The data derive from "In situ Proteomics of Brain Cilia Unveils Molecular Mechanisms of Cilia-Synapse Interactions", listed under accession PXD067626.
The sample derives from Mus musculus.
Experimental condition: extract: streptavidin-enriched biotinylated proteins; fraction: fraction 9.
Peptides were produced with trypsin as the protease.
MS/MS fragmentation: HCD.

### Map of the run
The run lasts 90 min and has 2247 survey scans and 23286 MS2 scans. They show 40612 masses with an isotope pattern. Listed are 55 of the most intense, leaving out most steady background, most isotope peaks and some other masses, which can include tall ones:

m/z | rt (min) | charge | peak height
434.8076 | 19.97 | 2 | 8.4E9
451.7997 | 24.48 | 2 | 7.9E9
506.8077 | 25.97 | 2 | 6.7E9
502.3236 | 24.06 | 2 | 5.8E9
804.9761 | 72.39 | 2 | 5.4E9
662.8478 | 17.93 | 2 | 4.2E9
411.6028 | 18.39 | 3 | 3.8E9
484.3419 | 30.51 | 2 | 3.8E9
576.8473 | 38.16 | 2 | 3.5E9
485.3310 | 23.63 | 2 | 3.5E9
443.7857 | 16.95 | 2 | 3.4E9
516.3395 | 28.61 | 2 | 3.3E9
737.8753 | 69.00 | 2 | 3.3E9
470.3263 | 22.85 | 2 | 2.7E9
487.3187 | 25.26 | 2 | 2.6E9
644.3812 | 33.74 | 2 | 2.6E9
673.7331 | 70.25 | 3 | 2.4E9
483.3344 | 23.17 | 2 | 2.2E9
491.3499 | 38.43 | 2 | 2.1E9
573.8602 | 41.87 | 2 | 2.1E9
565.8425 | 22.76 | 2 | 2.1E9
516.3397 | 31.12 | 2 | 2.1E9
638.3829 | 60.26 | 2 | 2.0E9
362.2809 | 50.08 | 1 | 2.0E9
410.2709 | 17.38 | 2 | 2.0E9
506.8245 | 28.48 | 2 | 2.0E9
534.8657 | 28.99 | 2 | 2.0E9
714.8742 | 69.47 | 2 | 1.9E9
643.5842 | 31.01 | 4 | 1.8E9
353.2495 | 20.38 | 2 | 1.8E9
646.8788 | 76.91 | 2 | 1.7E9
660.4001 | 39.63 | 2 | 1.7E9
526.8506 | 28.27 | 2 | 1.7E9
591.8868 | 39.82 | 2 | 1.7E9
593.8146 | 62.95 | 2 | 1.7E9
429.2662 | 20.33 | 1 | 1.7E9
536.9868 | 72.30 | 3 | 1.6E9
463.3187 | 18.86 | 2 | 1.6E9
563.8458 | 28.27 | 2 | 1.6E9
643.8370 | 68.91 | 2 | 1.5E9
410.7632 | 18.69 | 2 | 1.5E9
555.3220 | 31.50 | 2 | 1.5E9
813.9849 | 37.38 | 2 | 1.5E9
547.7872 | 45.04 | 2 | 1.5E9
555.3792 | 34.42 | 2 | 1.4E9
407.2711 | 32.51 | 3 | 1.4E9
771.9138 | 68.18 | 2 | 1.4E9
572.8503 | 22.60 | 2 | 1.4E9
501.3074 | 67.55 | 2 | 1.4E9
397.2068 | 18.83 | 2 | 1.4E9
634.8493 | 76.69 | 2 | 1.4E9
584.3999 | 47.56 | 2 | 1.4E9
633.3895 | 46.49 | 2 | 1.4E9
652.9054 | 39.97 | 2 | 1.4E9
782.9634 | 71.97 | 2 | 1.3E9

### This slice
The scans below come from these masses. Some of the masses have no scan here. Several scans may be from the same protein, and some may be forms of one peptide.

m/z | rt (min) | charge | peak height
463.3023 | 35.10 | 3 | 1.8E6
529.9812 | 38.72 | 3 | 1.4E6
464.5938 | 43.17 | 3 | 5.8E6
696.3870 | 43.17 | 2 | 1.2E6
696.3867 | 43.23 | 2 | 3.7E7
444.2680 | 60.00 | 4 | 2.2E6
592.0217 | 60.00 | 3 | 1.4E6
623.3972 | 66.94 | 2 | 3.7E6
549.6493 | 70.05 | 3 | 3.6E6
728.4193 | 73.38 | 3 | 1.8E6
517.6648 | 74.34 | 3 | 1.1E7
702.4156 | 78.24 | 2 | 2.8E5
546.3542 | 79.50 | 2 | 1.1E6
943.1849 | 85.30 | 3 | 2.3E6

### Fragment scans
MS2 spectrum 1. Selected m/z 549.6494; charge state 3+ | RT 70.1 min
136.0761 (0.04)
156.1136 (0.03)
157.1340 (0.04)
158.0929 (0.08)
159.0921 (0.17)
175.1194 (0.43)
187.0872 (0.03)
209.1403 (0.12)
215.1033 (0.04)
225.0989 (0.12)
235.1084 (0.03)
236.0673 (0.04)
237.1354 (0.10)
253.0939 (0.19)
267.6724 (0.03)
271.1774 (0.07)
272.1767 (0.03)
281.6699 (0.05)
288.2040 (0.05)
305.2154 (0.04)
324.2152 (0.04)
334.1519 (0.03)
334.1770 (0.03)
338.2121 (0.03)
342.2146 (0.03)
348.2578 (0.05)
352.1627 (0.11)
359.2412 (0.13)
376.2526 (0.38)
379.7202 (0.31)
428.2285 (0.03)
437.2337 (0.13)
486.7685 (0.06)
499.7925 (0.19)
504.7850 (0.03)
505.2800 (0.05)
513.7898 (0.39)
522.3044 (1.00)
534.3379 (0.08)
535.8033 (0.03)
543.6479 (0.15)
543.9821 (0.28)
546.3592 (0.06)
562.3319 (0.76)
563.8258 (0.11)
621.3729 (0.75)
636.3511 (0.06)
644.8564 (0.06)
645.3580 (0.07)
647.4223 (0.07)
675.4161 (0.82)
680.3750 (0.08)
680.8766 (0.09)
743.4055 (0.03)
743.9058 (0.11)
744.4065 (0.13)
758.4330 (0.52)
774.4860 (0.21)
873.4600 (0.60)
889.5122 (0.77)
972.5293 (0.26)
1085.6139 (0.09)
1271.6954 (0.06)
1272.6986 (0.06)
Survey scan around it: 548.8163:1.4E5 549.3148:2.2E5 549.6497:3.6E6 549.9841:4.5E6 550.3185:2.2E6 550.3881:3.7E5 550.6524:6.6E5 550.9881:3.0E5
Matched peaks:
| m/z | ion |
|---|---|
| 136.08 | immonium Y |
| 158.09 | y1-NH3 |
| 159.09 | immonium W |
| 175.12 | y1 |
| 209.14 | int HV-CO |
| 215.10 | int VD |
| 225.10 | int DH-CO |
| 235.11 | int YA |
| 237.14 | int HV |
| 253.09 | int DH |
| 271.18 | y2-NH3 |
| 288.20 | y2 |
| 305.22 | whole tag |
| 334.18 | int VYA |
| 342.21 | y3-NH3 |
| 348.26 | a1 |
| 352.16 | int VDH |
| 359.24 | y3 |
| 376.25 | b1 |
| 379.72 | y6++ |
| 428.23 | y7-H2O++ |
| 437.23 | y7++ |
| 486.77 | y8++ |
| 504.79 | b6-H2O++ |
| 505.28 | y4-NH3 |
| 513.79 | b6++ |
| 522.30 | y4 |
| 534.34 | a2 |
| 543.65 | precursor-H2O+++ |
| 543.98 | precursor-H2O+++ isotope |
| 562.33 | b2 |
| 621.37 | y5 |
| 636.35 | y10++ |
| 644.86 | b8++ |
| 645.36 | b8++ isotope |
| 647.42 | a3 |
| 675.42 | b3 |
| 680.38 | b9++ |
| 680.88 | b9++ isotope |
| 758.43 | y6 |
| 774.49 | b4 |
| 873.46 | y7 |
| 889.51 | b5 |
| 972.53 | y8 |
| 1085.61 | y9 |
| 1271.70 | y10 |
| 1272.70 | y10 isotope |
Putative peptide: [+304.2071]-AWLVDHVYAIR, probability 99%

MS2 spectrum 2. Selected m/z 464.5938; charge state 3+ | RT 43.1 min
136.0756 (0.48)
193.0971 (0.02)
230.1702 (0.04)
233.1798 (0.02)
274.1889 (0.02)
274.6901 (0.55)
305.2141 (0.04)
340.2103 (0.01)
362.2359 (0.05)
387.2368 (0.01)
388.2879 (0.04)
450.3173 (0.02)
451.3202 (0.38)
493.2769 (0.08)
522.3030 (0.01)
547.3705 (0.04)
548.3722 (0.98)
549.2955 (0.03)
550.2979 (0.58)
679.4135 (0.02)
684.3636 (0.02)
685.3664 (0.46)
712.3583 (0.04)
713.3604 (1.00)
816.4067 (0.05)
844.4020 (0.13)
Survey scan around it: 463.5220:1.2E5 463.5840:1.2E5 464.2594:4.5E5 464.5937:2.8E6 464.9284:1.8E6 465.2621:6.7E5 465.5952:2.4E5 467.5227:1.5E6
Matched peaks:
| m/z | ion |
|---|---|
| 136.08 | immonium Y |
| 274.69 | y2++ |
| 305.21 | whole tag |
| 340.21 | y3++ |
| 362.24 | b1 |
| 451.32 | y1 |
| 493.28 | b2 |
| 522.30 | a3 |
| 548.37 | y2 |
| 550.30 | b3 |
| 679.41 | y3 |
| 685.37 | a4 |
| 713.36 | b4 |
| 816.41 | a5 |
| 844.40 | b5 |
Putative peptide: [+304.2071]-GMGYMPK[+304.2071], probability 99%

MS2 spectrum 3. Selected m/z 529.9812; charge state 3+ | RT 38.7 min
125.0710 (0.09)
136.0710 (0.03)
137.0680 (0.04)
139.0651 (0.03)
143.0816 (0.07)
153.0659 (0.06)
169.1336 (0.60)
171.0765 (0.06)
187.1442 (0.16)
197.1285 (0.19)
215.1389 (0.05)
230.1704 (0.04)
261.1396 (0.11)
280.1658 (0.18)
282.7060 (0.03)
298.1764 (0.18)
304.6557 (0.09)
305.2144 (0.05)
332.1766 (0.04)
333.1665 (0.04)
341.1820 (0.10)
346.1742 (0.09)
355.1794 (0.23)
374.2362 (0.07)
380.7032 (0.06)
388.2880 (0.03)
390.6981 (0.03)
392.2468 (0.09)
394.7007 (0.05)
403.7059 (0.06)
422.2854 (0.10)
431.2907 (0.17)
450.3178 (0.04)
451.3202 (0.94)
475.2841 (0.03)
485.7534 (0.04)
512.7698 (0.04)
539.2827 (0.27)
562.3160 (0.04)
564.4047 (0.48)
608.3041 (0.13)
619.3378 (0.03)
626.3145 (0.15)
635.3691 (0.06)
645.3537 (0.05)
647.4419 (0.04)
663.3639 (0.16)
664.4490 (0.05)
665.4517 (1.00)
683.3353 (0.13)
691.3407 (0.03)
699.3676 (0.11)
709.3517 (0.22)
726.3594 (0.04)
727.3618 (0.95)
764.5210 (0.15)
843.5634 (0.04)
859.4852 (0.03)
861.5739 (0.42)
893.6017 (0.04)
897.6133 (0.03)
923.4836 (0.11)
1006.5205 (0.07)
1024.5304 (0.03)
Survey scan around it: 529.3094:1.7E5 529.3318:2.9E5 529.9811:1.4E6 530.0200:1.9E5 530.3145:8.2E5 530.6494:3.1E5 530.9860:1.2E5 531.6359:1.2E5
Matched peaks:
| m/z | ion |
|---|---|
| 169.13 | int PV-CO |
| 187.14 | int TL-CO |
| 197.13 | int PV |
| 215.14 | int TL |
| 280.17 | int TPV-H2O |
| 282.71 | y2++ |
| 298.18 | int TPV |
| 305.21 | whole tag |
| 392.25 | b1 |
| 422.29 | y5-H2O++ |
| 431.29 | y5++ |
| 451.32 | y1 |
| 475.28 | b2-CH4SO |
| 539.28 | b2 |
| 562.32 | b3-CH4SO |
| 564.40 | y2 |
| 608.30 | b3-H2O |
| 626.31 | b3 |
| 647.44 | y3-H2O |
| 663.36 | b4-CH4SO |
| 665.45 | y3 |
| 699.37 | a4 |
| 709.35 | b4-H2O |
| 727.36 | b4 |
| 764.52 | y4 |
| 843.56 | y5-H2O |
| 859.49 | b6-CH4SO |
| 861.57 | y5 |
| 923.48 | b6 |
| 1006.52 | b7-H2O |
| 1024.53 | b7 |
Putative peptide: [+304.2071]-SM[+15.9949]STPVTLK[+304.2071], probability 99%

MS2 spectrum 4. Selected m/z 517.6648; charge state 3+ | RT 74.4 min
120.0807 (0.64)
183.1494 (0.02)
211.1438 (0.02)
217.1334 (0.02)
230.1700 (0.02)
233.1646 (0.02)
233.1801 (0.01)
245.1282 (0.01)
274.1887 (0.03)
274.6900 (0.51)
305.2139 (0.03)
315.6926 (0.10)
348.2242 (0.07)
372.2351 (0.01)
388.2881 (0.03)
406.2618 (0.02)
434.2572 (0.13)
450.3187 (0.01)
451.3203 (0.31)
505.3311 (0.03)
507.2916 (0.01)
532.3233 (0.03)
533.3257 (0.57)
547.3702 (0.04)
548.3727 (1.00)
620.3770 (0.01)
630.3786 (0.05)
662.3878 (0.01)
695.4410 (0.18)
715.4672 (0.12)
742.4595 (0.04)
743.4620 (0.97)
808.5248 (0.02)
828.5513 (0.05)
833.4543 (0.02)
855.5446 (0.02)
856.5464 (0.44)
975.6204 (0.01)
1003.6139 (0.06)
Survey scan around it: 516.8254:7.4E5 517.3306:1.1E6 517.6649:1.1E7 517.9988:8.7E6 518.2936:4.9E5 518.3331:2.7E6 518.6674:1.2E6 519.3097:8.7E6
Matched peaks:
| m/z | ion |
|---|---|
| 120.08 | immonium F |
| 183.15 | int PL-CO |
| 211.14 | int PL |
| 217.13 | int FP-CO |
| 245.13 | int FP |
| 274.69 | y2++ |
| 305.21 | whole tag |
| 348.22 | y3++ |
| 406.26 | a1 |
| 434.26 | b1 |
| 451.32 | y1 |
| 505.33 | a2 |
| 533.33 | b2 |
| 548.37 | y2 |
| 630.38 | b3 |
| 695.44 | y3 |
| 715.47 | a4 |
| 743.46 | b4 |
| 808.52 | y4 |
| 828.55 | a5 |
| 856.55 | b5 |
| 975.62 | a6 |
| 1003.61 | b6 |
Putative peptide: [+304.2071]-EVPLIFPK[+304.2071], probability 99%

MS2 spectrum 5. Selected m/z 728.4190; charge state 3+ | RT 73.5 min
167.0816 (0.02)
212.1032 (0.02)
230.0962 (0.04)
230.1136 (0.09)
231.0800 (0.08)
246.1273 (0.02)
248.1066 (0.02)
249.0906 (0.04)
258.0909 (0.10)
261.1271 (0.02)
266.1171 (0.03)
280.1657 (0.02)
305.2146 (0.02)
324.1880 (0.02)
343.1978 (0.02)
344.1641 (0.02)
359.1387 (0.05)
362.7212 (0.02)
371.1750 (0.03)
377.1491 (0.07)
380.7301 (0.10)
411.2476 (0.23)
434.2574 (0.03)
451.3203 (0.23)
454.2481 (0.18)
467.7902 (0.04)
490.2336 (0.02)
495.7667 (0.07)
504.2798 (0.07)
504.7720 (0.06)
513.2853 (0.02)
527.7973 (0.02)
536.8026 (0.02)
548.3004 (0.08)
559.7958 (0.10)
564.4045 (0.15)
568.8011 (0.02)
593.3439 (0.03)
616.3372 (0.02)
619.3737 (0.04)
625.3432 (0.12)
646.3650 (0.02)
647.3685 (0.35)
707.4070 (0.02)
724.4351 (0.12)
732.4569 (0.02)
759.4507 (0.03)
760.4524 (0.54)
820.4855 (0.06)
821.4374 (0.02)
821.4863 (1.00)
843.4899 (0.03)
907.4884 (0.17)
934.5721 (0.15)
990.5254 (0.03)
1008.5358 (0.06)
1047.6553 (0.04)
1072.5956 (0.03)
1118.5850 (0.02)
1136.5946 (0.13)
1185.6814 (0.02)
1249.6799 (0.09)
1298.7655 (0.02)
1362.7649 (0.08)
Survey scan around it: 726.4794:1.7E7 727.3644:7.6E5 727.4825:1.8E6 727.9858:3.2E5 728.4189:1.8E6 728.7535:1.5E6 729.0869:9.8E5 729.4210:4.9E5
Matched peaks:
| m/z | ion |
|---|---|
| 212.10 | int TQ-H2O |
| 230.10 | int PC[+57.0215]-CO |
| 230.11 | int TQ |
| 231.08 | int M[+15.9949]T-H2O |
| 249.09 | int M[+15.9949]T |
| 258.09 | int PC[+57.0215] |
| 261.13 | int IM[+15.9949] |
| 305.21 | whole tag |
| 343.20 | int TQI |
| 359.14 | int M[+15.9949]TQ-H2O |
| 362.72 | y3++ |
| 371.18 | int LPC[+57.0215] |
| 377.15 | int M[+15.9949]TQ |
| 411.25 | y4++ |
| 434.26 | b1 |
| 451.32 | y1 |
| 467.79 | y5++ |
| 490.23 | int IM[+15.9949]TQ |
| 548.30 | b2 |
| 564.40 | y2 |
| 619.37 | a3 |
| 647.37 | b3 |
| 707.41 | y3-NH3 |
| 724.44 | y3 |
| 732.46 | a4 |
| 760.45 | b4 |
| 821.49 | y4 |
| 843.49 | b5-CH4SO |
| 907.49 | b5 |
| 934.57 | y5 |
| 990.53 | b6-H2O |
| 1008.54 | b6 |
| 1047.66 | y6 |
| 1072.60 | b7-CH4SO |
| 1118.59 | b7-H2O |
| 1136.59 | b7 |
| 1185.68 | b8-CH4SO |
| 1249.68 | b8 |
| 1298.77 | b9-CH4SO |
| 1362.76 | b9 |
Putative peptide: [+304.2071]-ENVIM[+15.9949]TQILPC[+57.0215]IK[+304.2071], probability 99%

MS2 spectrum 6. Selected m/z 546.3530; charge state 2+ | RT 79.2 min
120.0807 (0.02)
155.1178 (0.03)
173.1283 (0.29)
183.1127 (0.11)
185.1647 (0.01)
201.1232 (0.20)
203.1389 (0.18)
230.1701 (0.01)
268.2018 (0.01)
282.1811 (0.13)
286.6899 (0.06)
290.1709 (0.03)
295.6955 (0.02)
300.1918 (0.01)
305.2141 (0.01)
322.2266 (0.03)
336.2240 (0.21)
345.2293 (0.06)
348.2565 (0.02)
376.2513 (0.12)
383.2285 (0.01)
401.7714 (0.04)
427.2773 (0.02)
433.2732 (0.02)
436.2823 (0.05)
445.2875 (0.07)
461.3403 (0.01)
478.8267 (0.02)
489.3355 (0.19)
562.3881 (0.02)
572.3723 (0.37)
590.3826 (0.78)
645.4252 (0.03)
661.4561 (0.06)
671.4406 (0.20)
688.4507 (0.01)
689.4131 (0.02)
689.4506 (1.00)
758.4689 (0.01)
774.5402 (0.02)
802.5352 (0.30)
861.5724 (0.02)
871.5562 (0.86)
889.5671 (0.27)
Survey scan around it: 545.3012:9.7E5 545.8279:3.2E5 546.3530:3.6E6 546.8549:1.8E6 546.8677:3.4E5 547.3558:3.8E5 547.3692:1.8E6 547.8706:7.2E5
Matched peaks:
| m/z | ion |
|---|---|
| 173.13 | int TV-CO |
| 183.11 | int TV-H2O |
| 201.12 | int TV |
| 203.14 | y2 |
| 282.18 | int VLS-H2O |
| 290.17 | y3 |
| 300.19 | int VLS |
| 305.21 | whole tag |
| 348.26 | a1 |
| 376.25 | b1 |
| 461.34 | a2 |
| 489.34 | b2 |
| 562.39 | a3 |
| 572.37 | b3-H2O |
| 590.38 | b3 |
| 661.46 | a4 |
| 671.44 | b4-H2O |
| 689.45 | b4 |
| 774.54 | a5 |
| 802.54 | b5 |
| 861.57 | a6 |
| 871.56 | b6-H2O |
| 889.57 | b6 |
Putative peptide: [+304.2071]-ALTVLSLA, probability 99%

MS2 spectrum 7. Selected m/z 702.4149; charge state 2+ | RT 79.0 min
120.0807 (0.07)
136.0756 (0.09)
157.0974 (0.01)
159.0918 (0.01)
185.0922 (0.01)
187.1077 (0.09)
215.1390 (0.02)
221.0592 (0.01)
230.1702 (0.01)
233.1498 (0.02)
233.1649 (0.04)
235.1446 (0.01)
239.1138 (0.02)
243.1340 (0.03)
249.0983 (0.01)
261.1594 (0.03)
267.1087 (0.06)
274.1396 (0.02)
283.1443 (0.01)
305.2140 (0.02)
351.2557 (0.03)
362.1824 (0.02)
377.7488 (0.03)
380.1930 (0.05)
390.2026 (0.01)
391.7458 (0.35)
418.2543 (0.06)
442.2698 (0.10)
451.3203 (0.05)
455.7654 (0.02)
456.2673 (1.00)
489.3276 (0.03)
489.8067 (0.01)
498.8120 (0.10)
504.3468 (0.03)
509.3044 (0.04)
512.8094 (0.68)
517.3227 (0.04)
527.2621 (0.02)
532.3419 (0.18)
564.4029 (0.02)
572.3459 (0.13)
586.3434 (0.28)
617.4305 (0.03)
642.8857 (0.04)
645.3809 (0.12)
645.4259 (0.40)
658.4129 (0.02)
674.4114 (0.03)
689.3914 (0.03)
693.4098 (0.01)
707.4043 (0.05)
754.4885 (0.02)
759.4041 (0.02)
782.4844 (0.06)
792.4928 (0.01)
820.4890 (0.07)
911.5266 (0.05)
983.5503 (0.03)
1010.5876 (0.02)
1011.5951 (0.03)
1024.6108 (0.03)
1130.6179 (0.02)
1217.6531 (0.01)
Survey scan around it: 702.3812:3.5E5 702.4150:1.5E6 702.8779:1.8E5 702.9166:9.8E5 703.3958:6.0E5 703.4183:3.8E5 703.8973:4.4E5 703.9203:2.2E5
Matched peaks:
| m/z | ion |
|---|---|
| 120.08 | immonium F |
| 215.14 | y2-H2O |
| 233.15 | y2 |
| 233.16 | int LF-CO |
| 239.11 | int HE-CO |
| 243.13 | int EL |
| 249.10 | int HE-H2O |
| 261.16 | int LF |
| 267.11 | int HE |
| 305.21 | whole tag |
| 362.18 | int IHE-H2O |
| 380.19 | int IHE |
| 390.20 | int ELF |
| 391.75 | b4++ |
| 456.27 | b5++ |
| 504.35 | a2 |
| 512.81 | b6++ |
| 527.26 | int HELF |
| 532.34 | b2 |
| 586.34 | b7++ |
| 617.43 | a3 |
| 642.89 | b8++ |
| 645.43 | b3 |
| 693.41 | precursor-H2O++ |
| 754.49 | a4 |
| 759.40 | y6 |
| 782.48 | b4 |
| 911.53 | b5 |
| 1024.61 | b6 |
Putative peptide: [+304.2071]-NIIHELFLT, probability 99%

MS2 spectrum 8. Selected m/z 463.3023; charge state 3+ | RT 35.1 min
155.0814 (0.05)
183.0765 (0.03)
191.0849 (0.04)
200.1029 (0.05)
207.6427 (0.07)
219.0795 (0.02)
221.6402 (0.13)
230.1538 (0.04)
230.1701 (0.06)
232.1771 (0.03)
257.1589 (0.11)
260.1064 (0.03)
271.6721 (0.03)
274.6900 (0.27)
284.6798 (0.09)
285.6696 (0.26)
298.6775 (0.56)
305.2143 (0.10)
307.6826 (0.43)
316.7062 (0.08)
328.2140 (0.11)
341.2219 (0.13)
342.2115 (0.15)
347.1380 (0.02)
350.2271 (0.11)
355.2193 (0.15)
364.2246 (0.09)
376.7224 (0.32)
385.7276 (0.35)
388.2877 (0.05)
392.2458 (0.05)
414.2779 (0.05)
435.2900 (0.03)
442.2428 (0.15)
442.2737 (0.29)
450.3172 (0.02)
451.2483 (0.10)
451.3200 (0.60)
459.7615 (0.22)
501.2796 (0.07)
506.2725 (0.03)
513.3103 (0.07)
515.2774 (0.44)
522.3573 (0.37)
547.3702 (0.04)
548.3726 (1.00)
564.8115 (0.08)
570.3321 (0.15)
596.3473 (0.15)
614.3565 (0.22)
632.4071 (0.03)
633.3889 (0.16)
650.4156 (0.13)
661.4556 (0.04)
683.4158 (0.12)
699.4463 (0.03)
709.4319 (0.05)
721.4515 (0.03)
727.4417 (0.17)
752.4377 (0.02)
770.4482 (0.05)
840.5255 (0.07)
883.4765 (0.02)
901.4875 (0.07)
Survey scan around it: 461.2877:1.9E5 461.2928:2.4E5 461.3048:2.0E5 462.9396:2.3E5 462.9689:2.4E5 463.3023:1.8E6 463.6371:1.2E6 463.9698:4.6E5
Matched peaks:
| m/z | ion |
|---|---|
| 221.64 | b1++ |
| 257.16 | b2++ |
| 274.69 | y2++ |
| 298.68 | b3-H2O++ |
| 305.21 | whole tag |
| 307.68 | b3++ |
| 355.22 | b4-H2O++ |
| 364.22 | b4++ |
| 414.28 | a1 |
| 442.27 | b1 |
| 451.32 | y1 |
| 513.31 | b2 |
| 548.37 | y2 |
| 596.35 | b3-H2O |
| 614.36 | b3 |
| 661.46 | y3 |
| 699.45 | a4 |
| 709.43 | b4-H2O |
| 727.44 | b4 |
| 840.53 | b5 |
Putative peptide: [+304.2071]-HATIIPK[+304.2071], probability 98%

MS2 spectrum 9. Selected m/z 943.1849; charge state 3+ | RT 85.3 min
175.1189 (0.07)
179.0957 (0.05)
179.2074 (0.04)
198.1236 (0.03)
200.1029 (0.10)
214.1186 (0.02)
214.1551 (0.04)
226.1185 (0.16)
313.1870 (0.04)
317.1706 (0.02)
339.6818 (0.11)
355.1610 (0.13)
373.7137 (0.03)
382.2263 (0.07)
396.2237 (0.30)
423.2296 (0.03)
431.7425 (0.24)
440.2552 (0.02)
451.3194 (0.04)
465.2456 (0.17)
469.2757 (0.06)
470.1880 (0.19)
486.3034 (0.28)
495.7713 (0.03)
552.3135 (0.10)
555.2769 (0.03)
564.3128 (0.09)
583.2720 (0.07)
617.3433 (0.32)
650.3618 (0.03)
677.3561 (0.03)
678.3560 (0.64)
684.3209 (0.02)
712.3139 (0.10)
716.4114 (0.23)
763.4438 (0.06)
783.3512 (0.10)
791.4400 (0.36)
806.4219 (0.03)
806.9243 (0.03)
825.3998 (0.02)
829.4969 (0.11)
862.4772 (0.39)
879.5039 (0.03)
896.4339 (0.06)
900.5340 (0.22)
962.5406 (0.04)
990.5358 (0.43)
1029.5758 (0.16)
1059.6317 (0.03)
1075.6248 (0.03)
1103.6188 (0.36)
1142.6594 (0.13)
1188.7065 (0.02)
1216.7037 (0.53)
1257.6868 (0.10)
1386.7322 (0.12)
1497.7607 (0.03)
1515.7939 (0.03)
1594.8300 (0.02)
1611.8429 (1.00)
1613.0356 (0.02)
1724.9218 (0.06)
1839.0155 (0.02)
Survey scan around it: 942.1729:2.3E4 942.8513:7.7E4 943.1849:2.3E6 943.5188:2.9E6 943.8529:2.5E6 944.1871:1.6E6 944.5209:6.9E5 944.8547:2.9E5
Matched peaks:
| m/z | ion |
|---|---|
| 175.12 | y1 |
| 198.12 | int PQ-CO |
| 200.10 | int AQ |
| 214.12 | int VN |
| 226.12 | int PQ |
| 313.19 | int IAQ |
| 355.16 | int PQE |
| 465.25 | b1 |
| 469.28 | y4-NH3 |
| 470.19 | int PQED |
| 486.30 | y4 |
| 564.31 | b2 |
| 583.27 | int PQEDL |
| 617.34 | y5 |
| 650.36 | a3 |
| 678.36 | b3 |
| 712.31 | int PQEDLE |
| 716.41 | y6 |
| 763.44 | a4 |
| 791.44 | b4 |
| 806.42 | y14++ |
| 806.92 | y14++ isotope |
| 829.50 | y7 |
| 862.48 | b5 |
| 900.53 | y8 |
| 962.54 | a6 |
| 990.54 | b6 |
| 1029.58 | y9 |
| 1075.62 | a7 |
| 1103.62 | b7 |
| 1142.66 | y10 |
| 1188.71 | a8 |
| 1216.70 | b8 |
| 1257.69 | y11 |
| 1386.73 | y12 |
| 1497.76 | y13-NH3 |
| 1611.84 | y14 |
| 1724.92 | y15 |
Putative peptide: [+304.2071]-C[+57.0215]VNIAQLLPQEDLEALVMPTLR, probability 99%

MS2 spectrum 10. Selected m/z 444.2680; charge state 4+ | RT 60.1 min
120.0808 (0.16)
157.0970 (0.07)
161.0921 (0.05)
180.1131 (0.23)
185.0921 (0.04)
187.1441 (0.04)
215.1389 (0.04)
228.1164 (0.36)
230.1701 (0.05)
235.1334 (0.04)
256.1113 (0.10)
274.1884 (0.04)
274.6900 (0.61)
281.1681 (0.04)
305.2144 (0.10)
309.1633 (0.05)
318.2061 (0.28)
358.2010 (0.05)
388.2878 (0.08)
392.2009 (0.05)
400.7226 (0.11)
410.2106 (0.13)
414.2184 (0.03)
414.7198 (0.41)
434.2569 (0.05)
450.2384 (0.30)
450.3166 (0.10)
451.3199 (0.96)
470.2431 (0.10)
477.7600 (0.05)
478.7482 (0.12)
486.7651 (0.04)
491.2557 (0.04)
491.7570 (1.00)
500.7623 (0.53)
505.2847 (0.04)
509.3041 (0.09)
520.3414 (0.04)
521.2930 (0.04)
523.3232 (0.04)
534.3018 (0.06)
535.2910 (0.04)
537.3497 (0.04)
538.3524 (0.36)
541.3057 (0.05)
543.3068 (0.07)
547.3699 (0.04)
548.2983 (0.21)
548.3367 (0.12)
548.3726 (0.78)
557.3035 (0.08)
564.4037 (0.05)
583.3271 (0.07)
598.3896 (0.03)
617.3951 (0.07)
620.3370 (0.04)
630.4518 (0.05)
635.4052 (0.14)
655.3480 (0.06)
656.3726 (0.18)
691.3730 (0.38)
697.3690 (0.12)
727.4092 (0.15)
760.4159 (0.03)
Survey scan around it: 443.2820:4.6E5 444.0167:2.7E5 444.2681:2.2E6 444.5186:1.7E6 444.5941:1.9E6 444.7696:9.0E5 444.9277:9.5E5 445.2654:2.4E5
Against scan 8, this peptide measures about 386.16 Da heavier. Recurring here: scan 8's y1, y2 and y2++. Moved by the same mass, divided by the ion's charge: that scan's b1++ to 414.72 (b4++ here), b2++ to 450.24 (b5++ here), b3++ to 500.76 (b6++ here), b4++ to 557.30 (b7++ here).
Matched peaks:
| m/z | ion |
|---|---|
| 187.14 | int TI-CO |
| 215.14 | int TI |
| 274.69 | y2++ |
| 305.21 | whole tag |
| 414.72 | b4++ |
| 434.26 | b1 |
| 450.24 | b5++ |
| 451.32 | y1 |
| 491.76 | b6-H2O++ |
| 500.76 | b6++ |
| 548.30 | b7-H2O++ |
| 548.37 | y2 |
| 557.30 | b7++ |
| 620.34 | b2 |
| 691.37 | b3 |
Putative peptide: [+304.2071]-EWAHATIIPK[+304.2071], probability 99%

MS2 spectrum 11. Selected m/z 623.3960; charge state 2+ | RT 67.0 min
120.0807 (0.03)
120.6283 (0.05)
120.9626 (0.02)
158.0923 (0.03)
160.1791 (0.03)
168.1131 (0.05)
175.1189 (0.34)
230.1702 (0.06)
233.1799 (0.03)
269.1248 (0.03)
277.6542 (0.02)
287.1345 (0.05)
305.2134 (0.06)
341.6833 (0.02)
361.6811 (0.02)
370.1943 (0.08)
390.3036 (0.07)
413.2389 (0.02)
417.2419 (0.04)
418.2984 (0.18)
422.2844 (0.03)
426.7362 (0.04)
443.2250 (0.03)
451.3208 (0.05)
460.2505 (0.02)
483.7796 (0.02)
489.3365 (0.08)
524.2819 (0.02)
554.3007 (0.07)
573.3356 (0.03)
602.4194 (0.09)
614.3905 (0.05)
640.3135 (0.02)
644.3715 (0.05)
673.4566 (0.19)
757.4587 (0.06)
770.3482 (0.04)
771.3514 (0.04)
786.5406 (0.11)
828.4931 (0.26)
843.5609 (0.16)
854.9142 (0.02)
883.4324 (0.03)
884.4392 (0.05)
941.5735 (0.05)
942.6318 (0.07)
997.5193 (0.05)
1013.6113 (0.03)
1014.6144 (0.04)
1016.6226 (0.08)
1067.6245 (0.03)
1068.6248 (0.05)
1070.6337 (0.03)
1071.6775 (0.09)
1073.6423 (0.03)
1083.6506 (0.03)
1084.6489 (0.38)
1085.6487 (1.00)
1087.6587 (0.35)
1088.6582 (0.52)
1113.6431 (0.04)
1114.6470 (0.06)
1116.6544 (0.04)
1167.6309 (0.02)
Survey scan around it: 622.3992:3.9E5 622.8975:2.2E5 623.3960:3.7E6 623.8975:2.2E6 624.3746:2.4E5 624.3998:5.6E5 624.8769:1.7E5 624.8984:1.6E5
Matched peaks:
| m/z | ion |
|---|---|
| 158.09 | y1-NH3 |
| 175.12 | y1 |
| 287.13 | y2-NH3 |
| 305.21 | whole tag |
| 390.30 | a1 |
| 418.30 | b1 |
| 443.23 | y4-NH3 |
| 460.25 | y4 |
| 489.34 | b2 |
| 573.34 | y5 |
| 602.42 | b3 |
| 614.39 | precursor-H2O++ |
| 644.37 | y6 |
| 673.46 | b4 |
| 757.46 | y7 |
| 786.54 | b5 |
| 828.49 | y8 |
| 843.56 | b6 |
| 942.63 | b7 |
| 1071.68 | b8 |
Putative peptide: [+304.2071]-IALALGVER, probability 99%

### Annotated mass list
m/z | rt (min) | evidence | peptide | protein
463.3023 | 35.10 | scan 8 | [+304.2071]-HATIIPK[+304.2071] | Ppp2r1a
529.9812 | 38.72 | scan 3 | [+304.2071]-SM[+15.9949]STPVTLK[+304.2071] | Acot9 (or a close relative)
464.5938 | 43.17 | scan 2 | [+304.2071]-GMGYMPK[+304.2071] | Coro1a (or a close relative)
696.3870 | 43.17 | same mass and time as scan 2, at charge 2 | [+304.2071]-GMGYMPK[+304.2071] | Coro1a (or a close relative)
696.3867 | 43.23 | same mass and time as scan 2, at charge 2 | [+304.2071]-GMGYMPK[+304.2071] | Coro1a (or a close relative)
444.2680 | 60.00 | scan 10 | [+304.2071]-EWAHATIIPK[+304.2071] | Ppp2r1a
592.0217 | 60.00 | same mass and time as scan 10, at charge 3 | [+304.2071]-EWAHATIIPK[+304.2071] | Ppp2r1a
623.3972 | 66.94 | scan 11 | [+304.2071]-IALALGVER | Ppp2r1a (or a close relative)
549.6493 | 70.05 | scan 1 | [+304.2071]-AWLVDHVYAIR | Ppp2r1a (or a close relative)
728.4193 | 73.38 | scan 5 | [+304.2071]-ENVIM[+15.9949]TQILPC[+57.0215]IK[+304.2071] | Ppp2r1a
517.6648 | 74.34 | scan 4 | [+304.2071]-EVPLIFPK[+304.2071] | Acot9 (or a close relative)
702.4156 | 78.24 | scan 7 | [+304.2071]-NIIHELFLT | Acot9
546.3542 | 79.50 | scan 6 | [+304.2071]-ALTVLSLA | Ppp2r1a
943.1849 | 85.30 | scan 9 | [+304.2071]-C[+57.0215]VNIAQLLPQEDLEALVMPTLR | Ppp2r1a

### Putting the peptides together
- Scans 1, 5, 6, 8, 9, 10 and 11: 7 peptides of Serine/threonine-protein phosphatase 2A 65 kDa regulatory subunit A alpha isoform (Ppp2r1a, Q76MZ3). These scans cover residues 38-46, 228-249, 319-331, 449-459, 476-485 and 582-589 of its 589 residues. 2 of the peptides could also come from a close relative.
- Scans 3, 4 and 7: 3 peptides of Acyl-coenzyme A thioesterase 9, mitochondrial (Acot9, Q9R0X4). These scans cover residues 259-267, 400-407 and 424-432 of its 439 residues. 2 of the peptides could also come from a close relative.